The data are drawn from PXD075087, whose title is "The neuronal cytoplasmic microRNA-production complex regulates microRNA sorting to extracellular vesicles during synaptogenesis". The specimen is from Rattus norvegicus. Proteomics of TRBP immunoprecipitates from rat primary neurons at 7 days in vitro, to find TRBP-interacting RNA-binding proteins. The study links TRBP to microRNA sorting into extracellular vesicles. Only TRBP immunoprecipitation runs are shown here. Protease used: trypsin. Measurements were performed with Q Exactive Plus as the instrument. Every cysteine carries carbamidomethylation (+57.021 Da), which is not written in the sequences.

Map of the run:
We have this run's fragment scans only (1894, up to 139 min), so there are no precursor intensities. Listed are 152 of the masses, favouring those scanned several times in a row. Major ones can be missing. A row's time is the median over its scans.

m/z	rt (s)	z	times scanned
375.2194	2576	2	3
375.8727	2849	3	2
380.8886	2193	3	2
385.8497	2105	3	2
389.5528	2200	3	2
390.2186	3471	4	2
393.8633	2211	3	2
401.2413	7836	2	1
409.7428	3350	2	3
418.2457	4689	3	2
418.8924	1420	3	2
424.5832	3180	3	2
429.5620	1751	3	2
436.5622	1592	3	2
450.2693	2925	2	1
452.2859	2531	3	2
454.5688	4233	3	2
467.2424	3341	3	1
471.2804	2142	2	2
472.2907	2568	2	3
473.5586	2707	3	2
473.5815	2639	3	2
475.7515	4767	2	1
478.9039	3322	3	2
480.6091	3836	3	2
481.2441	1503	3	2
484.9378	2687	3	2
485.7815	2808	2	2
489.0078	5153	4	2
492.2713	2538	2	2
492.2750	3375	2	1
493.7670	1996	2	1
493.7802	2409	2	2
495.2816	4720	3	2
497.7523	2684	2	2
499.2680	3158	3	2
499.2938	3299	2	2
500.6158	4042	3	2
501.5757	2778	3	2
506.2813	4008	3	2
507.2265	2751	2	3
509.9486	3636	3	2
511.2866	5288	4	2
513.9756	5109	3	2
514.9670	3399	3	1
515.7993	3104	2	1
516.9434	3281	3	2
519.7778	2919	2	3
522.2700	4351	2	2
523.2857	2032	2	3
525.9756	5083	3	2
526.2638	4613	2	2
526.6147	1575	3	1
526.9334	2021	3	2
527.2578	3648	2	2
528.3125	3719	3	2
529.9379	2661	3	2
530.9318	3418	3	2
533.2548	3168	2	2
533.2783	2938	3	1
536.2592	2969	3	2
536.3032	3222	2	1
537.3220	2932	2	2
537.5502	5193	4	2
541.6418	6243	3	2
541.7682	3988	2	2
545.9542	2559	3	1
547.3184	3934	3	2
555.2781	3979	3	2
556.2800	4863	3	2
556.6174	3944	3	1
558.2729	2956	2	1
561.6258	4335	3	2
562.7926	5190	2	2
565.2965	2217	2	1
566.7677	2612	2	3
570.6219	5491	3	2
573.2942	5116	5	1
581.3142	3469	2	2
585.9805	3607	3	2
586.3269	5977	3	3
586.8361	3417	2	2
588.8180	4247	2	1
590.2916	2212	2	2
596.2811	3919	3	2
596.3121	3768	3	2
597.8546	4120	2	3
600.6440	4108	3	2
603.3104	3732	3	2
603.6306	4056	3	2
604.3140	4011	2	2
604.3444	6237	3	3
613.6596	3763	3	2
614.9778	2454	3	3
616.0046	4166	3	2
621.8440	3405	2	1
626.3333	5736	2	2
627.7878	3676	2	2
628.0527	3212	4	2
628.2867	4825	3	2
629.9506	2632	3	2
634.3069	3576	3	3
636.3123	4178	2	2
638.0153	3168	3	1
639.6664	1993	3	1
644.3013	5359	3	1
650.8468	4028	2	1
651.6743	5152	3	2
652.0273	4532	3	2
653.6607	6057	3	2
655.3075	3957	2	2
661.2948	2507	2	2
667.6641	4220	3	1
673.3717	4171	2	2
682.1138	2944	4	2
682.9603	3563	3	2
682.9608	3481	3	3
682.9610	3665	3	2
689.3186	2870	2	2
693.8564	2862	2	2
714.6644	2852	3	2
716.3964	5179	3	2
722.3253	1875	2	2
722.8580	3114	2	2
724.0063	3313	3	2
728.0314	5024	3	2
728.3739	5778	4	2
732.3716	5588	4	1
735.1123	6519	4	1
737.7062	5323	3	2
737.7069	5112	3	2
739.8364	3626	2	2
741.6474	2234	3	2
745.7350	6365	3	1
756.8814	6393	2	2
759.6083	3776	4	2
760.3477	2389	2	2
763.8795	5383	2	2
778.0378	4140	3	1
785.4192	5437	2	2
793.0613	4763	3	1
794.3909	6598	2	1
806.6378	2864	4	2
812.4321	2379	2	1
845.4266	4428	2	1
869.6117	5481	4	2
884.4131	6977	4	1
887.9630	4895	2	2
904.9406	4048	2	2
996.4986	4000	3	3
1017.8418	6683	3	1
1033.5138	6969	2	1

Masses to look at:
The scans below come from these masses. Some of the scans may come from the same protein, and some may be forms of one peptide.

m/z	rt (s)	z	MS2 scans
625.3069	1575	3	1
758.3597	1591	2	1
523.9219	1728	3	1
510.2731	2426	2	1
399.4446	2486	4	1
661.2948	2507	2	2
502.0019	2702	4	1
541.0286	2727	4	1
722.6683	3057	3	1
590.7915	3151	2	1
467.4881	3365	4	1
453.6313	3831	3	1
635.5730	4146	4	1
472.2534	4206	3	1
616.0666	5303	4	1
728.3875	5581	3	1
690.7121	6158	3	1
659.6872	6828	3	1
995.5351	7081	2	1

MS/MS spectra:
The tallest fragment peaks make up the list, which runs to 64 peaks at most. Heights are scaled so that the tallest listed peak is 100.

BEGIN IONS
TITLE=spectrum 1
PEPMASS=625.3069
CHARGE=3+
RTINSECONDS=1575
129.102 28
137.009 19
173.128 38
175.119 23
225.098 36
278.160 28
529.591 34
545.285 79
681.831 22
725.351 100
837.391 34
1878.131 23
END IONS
Candidates, best first:
  SLSHSASDVNRDEISTR - fairly high
Protein: Zinc finger protein 37 (Zfp37, O88553)
Peak annotations:
175.119 → y1+
545.285 → y9++
681.831 → y12++
725.351 → y13++
529.591 → y14+++
837.391 → y15++
173.128 → a2+
225.098 → SH internal

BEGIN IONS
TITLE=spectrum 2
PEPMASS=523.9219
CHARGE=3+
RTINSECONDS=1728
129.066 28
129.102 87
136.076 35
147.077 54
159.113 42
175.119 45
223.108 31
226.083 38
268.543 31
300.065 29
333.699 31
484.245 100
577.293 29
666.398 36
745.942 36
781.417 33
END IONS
Candidates, best first:
  SSNQSVGEDSYLRK - fairly high
Protein: Splicing factor, arginine/serine-rich 14 (Predicted) (Sugp2, A6KA71)
Peak annotations:
666.398 → y5+
333.699 → y5++
781.417 → y6+
484.245 → y8++
577.293 → y10++
129.102 → y1-H2O+
147.077 → a2+
136.076 → imm(Y)

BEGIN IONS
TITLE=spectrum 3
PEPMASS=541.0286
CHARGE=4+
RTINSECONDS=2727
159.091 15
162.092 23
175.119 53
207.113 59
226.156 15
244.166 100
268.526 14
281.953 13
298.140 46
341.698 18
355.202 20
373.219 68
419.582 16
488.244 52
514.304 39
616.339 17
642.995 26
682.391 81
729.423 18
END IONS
Candidates, best first:
  FSPTQDRPESSTVLKDTPR - fairly high
Protein: Serine/arginine repetitive matrix 2 (Srrm2, A0A8I6A2Y2)
Peak annotations:
175.119 → y1+
373.219 → y3+
488.244 → y4+
616.339 → y5+
729.423 → y6+
642.995 → y17+++
207.113 → a2+

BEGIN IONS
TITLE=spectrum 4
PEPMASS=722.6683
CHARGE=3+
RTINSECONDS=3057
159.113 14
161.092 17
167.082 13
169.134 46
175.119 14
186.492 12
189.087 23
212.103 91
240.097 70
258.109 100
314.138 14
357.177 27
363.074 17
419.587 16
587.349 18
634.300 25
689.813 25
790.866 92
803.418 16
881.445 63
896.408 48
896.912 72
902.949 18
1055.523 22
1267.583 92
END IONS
Candidates, best first:
  TSSVPNPSEPDHDTDAVLER - fairly high
Protein: Vir like m6A methyltransferase associated (Virma, D3ZKC9)
Peak annotations:
175.119 → y1+
587.349 → y5+
803.418 → y7+
1055.523 → y9+
1267.583 → y11+
634.300 → y11++
790.866 → y14++
896.408 → y16++
189.087 → b2+
689.813 → y12-H2O++
258.109 → b3-H2O+
357.177 → b4-H2O+
161.092 → a2+
212.103 → PN internal
896.912 → y16++ 13C

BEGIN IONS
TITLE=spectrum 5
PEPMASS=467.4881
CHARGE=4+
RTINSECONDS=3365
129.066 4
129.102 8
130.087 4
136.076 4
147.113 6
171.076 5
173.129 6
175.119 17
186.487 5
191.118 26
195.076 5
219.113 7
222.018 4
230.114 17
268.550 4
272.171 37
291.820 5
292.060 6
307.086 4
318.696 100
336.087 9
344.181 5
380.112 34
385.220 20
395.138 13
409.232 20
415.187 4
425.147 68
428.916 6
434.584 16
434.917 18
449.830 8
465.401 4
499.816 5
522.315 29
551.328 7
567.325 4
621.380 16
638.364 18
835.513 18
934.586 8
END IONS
Candidates, best first:
  FATDNSCHVTLVIHPR - high
Protein: Twinkle mtDNA helicase (Twnk, A0ABK0LFN5)
Peak annotations:
175.119 → y1+
272.171 → y2+
409.232 → y3+
522.315 → y4+
621.380 → y5+
835.513 → y7+
934.586 → y8+
219.113 → b2+
191.118 → a2+

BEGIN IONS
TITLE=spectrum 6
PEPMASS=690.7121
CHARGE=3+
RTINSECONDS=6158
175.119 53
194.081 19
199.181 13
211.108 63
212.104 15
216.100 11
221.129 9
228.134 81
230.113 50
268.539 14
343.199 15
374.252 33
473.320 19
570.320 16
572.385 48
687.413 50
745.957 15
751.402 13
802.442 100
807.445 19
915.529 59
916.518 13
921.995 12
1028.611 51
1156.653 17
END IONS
Candidates, best first:
  VQTQLNTEQLIDDVVAKR - high
Protein: UAP56-interacting factor (Fyttd1, Q7TQ84)
Peak annotations:
175.119 → y1+
374.252 → y3+
473.320 → y4+
572.385 → y5+
687.413 → y6+
802.442 → y7+
915.529 → y8+
1028.611 → y9+
807.445 → y14++
921.995 → y16++
228.134 → b2+
570.320 → b5+
211.108 → b2-NH3+
212.104 → QT-H2O internal
216.100 → NT internal
230.113 → QT internal
343.199 → TQL internal

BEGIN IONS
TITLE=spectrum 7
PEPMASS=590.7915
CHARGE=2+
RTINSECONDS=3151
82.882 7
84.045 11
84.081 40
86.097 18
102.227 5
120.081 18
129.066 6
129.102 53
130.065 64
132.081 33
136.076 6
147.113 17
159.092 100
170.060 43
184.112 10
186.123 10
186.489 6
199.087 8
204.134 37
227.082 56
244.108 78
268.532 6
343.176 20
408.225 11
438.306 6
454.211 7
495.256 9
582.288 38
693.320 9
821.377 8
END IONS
Candidates, best first:
  WGVQQSSGFGK - high
Protein: UAP56-interacting factor (Fyttd1, Q7TQ84)
Peak annotations:
147.113 → y1+
204.134 → y2+
408.225 → y4+
495.256 → y5+
582.288 → y6+
244.108 → b2+
343.176 → b3+
129.102 → y1-H2O+
186.123 → y2-H2O+
693.320 → y7-NH3+
821.377 → y8-NH3+
454.211 → b4-NH3+
84.045 → imm(Q-NH3)
84.081 → imm(K-NH3)
120.081 → imm(F)
159.092 → imm(W)

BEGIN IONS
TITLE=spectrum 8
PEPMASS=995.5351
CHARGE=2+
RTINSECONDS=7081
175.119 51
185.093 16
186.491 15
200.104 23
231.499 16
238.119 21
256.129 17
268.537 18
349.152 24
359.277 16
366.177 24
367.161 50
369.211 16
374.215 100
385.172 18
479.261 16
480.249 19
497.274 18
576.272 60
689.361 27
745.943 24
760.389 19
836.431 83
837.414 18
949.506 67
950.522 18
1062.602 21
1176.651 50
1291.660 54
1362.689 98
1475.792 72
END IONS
Candidates, best first:
  QATTIIADNIIFLSDQAR - high
Protein: Single-stranded DNA-binding protein, mitochondrial (Ssbp1, P28042)
Peak annotations:
175.119 → y1+
374.215 → y3+
576.272 → y5+
689.361 → y6+
836.431 → y7+
949.506 → y8+
1062.602 → y9+
1176.651 → y10+
1291.660 → y11+
1362.689 → y12+
1475.792 → y13+
200.104 → b2+
385.172 → b4-NH3+
497.274 → b5-H2O+

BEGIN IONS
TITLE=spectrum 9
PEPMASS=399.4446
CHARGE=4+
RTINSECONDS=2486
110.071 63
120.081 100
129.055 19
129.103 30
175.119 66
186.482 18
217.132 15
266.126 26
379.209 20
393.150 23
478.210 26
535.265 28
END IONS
Candidates, best first:
  AHGIPFQDGHSCLR - fairly high
Protein: Twinkle mtDNA helicase (Twnk, A0ABK0LFN5)
Peak annotations:
175.119 → y1+
535.265 → y4+
266.126 → b3+
379.209 → b4+
478.210 → y8-NH3++
110.071 → imm(H)
120.081 → imm(F)

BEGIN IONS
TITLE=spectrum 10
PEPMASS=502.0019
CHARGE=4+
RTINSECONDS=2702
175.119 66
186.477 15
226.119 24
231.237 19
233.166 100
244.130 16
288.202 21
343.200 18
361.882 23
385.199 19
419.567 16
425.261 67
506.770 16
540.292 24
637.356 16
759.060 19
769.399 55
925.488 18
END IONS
Candidates, best first:
  FIDKVCTESGVTQDHIR - fairly high
Protein: SET binding factor 2 (Sbf2, A0A8I6A009)
Peak annotations:
175.119 → y1+
288.202 → y2+
425.261 → y3+
540.292 → y4+
769.399 → y6+
385.199 → y6++
925.488 → y8+
506.770 → y9++
244.130 → b4-NH3++
233.166 → a2+
343.200 → DKV internal

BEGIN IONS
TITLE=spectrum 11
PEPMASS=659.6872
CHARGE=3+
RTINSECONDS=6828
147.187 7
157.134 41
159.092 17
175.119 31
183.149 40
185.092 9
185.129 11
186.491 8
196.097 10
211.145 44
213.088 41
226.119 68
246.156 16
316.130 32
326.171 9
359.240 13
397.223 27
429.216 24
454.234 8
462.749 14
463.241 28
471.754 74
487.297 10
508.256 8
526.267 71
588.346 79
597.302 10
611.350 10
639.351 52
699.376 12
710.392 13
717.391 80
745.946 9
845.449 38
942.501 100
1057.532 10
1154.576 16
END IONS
Candidates, best first:
  AIPLWELPDPQETQLAR - high
Protein: Twinkle mtDNA helicase (Twnk, A0ABK0LFN5)
Peak annotations:
175.119 → y1+
246.156 → y2+
359.240 → y3+
487.297 → y4+
588.346 → y5+
717.391 → y6+
845.449 → y7+
942.501 → y8+
471.754 → y8++
1057.532 → y9+
1154.576 → y10+
185.129 → b2+
710.392 → b6+
699.376 → y6-H2O+
462.749 → y8-H2O++
463.241 → y8-NH3++
157.134 → a2+
183.149 → IP-CO internal
185.092 → PD-CO internal
211.145 → IP internal
213.088 → PD internal
226.119 → PQ internal
316.130 → WE internal
326.171 → LPD internal
397.223 → PLW internal
429.216 → LWE internal
526.267 → PLWE internal
639.351 → PLWEL internal
159.092 → imm(W)

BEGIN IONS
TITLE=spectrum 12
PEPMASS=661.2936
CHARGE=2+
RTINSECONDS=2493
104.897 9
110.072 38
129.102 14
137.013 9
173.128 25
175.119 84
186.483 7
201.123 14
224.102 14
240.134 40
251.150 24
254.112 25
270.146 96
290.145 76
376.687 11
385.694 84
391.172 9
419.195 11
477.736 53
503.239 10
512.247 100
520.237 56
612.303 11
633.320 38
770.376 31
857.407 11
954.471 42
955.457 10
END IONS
Candidates, best first: unidentified

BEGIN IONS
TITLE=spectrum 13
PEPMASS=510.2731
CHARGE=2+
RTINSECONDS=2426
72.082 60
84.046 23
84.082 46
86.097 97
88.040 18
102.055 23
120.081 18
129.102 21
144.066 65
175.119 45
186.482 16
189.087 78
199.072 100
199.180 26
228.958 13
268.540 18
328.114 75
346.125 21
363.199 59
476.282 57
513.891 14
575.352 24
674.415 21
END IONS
Candidates, best first:
  DTEVVLTSR - high
Protein: Twinkle mtDNA helicase (Twnk, A0ABK0LFN5)
Peak annotations:
175.119 → y1+
363.199 → y3+
476.282 → y4+
575.352 → y5+
674.415 → y6+
346.125 → b3+
199.072 → b2-H2O+
328.114 → b3-H2O+
88.040 → a1+
189.087 → a2+
72.082 → imm(V)
84.046 → imm(E-H2O)
86.097 → imm(L/I)
102.055 → imm(E)

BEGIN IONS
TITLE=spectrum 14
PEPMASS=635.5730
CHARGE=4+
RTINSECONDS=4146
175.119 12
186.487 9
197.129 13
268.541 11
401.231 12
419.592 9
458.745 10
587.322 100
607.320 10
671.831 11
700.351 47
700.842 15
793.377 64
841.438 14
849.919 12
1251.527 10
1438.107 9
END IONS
Candidates, best first:
  GDGAKEGILLGEGPEAEDREEVLR - fairly high
Protein: Twinkle mtDNA helicase (Twnk, A0ABK0LFN5)
Peak annotations:
175.119 → y1+
401.231 → y6++
458.745 → y7++
671.831 → y11++
700.351 → y12++
793.377 → y14++
849.919 → y15++
841.438 → b9+

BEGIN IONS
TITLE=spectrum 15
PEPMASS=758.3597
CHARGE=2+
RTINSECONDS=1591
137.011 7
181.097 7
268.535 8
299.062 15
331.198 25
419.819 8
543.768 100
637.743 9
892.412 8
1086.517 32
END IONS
Candidates, best first:
  GSSPTPPCSSVQPSK - low
Protein: Double-stranded RNA-binding protein Staufen homolog 2 (Stau2, Q68SB1), if the peptide is right
Peak annotations:
331.198 → y3+
892.412 → y8+
1086.517 → y10+
543.768 → y10++

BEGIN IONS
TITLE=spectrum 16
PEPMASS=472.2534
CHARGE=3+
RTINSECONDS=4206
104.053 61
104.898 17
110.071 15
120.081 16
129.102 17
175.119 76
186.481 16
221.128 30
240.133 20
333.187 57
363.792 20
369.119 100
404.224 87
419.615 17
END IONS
Candidates, best first:
  KLPYYYLSPDR - low
Protein: Polyunsaturated fatty acid 5-lipoxygenase (Alox5, P12527), if the peptide is right
Peak annotations:
175.119 → y1+
333.187 → b5++

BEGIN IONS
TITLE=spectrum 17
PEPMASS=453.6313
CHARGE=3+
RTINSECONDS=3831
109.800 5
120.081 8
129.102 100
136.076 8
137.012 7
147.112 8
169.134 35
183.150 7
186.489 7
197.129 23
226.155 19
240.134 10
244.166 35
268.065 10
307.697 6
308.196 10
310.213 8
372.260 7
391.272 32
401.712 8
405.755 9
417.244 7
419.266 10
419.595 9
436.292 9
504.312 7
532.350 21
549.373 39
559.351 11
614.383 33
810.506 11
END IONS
Candidates, best first:
  KLPPLPVIEKPK - high
Protein: Double-stranded RNA-binding protein Staufen homolog 2 (Stau2, Q68SB1)
Peak annotations:
147.112 → y1+
244.166 → y2+
372.260 → y3+
614.383 → y5+
307.697 → y5++
810.506 → y7+
405.755 → y7++
559.351 → y10++
436.292 → b4+
549.373 → b5+
129.102 → y1-H2O+
226.155 → y2-H2O+
419.266 → b4-NH3+
532.350 → b5-NH3+
308.196 → LPP internal
310.213 → LPV internal
504.312 → PPLPV internal

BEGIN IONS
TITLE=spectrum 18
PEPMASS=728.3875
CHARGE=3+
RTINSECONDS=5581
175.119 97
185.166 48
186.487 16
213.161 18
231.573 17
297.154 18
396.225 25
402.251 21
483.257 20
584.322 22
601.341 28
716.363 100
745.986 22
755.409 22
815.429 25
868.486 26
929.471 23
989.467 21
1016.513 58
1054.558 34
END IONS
Candidates, best first:
  QLREEVLGELSNVDQAAGVR - high
Protein: Twinkle mtDNA helicase (Twnk, A0ABK0LFN5)
Peak annotations:
175.119 → y1+
402.251 → y4+
601.341 → y6+
716.363 → y7+
815.429 → y8+
929.471 → y9+
1016.513 → y10+
755.409 → b6+
868.486 → b7+
1054.558 → b9+
584.322 → b10++
185.166 → VL-CO internal
213.161 → VL internal

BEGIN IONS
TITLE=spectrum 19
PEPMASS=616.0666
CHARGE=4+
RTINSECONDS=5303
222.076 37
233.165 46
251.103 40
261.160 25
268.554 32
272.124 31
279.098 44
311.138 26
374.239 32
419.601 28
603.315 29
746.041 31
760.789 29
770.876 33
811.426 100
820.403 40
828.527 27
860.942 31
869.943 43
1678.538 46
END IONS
Candidates, best first:
  LADYFIVVGYDHEKPGPGEGLGK - fairly high
Protein: SET binding factor 2 (Sbf2, A0A8I6A009)
Peak annotations:
374.239 → y4+
811.426 → y9+
603.315 → y12++
770.876 → y15++
820.403 → y16++
869.943 → y17++
860.942 → y17-H2O++
233.165 → FI-CO internal
251.103 → DY-CO internal
261.160 → FI internal
279.098 → DY internal
311.138 → YF internal

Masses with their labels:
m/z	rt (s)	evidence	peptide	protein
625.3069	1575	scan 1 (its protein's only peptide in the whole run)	SLSHSASDVNRDEISTR	Zfp37 (rests on one peptide)
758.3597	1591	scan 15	GSSPTPPCSSVQPSK (uncertain)	Stau2, if the peptide is right
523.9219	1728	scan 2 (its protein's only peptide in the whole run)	SSNQSVGEDSYLRK	Sugp2 (rests on one peptide)
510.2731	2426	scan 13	DTEVVLTSR	Twnk
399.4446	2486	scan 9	AHGIPFQDGHSCLR	Twnk
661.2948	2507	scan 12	no label	-
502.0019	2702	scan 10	FIDKVCTESGVTQDHIR	Sbf2
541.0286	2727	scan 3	FSPTQDRPESSTVLKDTPR	Srrm2
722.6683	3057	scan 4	TSSVPNPSEPDHDTDAVLER	Virma
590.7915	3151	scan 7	WGVQQSSGFGK	Fyttd1
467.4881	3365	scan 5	FATDNSCHVTLVIHPR	Twnk
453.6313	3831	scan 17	KLPPLPVIEKPK	Stau2
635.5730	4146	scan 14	GDGAKEGILLGEGPEAEDREEVLR	Twnk
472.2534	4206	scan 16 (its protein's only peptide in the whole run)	KLPYYYLSPDR (uncertain)	Alox5, if the peptide is right (rests on one peptide)
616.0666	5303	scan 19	LADYFIVVGYDHEKPGPGEGLGK	Sbf2
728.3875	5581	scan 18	QLREEVLGELSNVDQAAGVR	Twnk
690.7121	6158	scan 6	VQTQLNTEQLIDDVVAKR	Fyttd1
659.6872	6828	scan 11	AIPLWELPDPQETQLAR	Twnk
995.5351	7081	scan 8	QATTIIADNIIFLSDQAR	Ssbp1

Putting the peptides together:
- Scans 5, 9, 11, 13, 14 and 18: 6 peptides of Twinkle mtDNA helicase (Twnk, A0ABK0LFN5). These scans cover residues 66-79, 134-157, 162-178, 258-266, 373-392 and 546-561 of its 686 residues.
- Scans 6 and 7: 2 peptides of UAP56-interacting factor (Fyttd1, Q7TQ84). These scans cover residues 71-81 and 198-215 of its 317 residues.
- Scans 10 and 19: 2 peptides of SET binding factor 2 (Sbf2, A0A8I6A009). These scans cover residues 4-26 and 820-836 of its 1904 residues.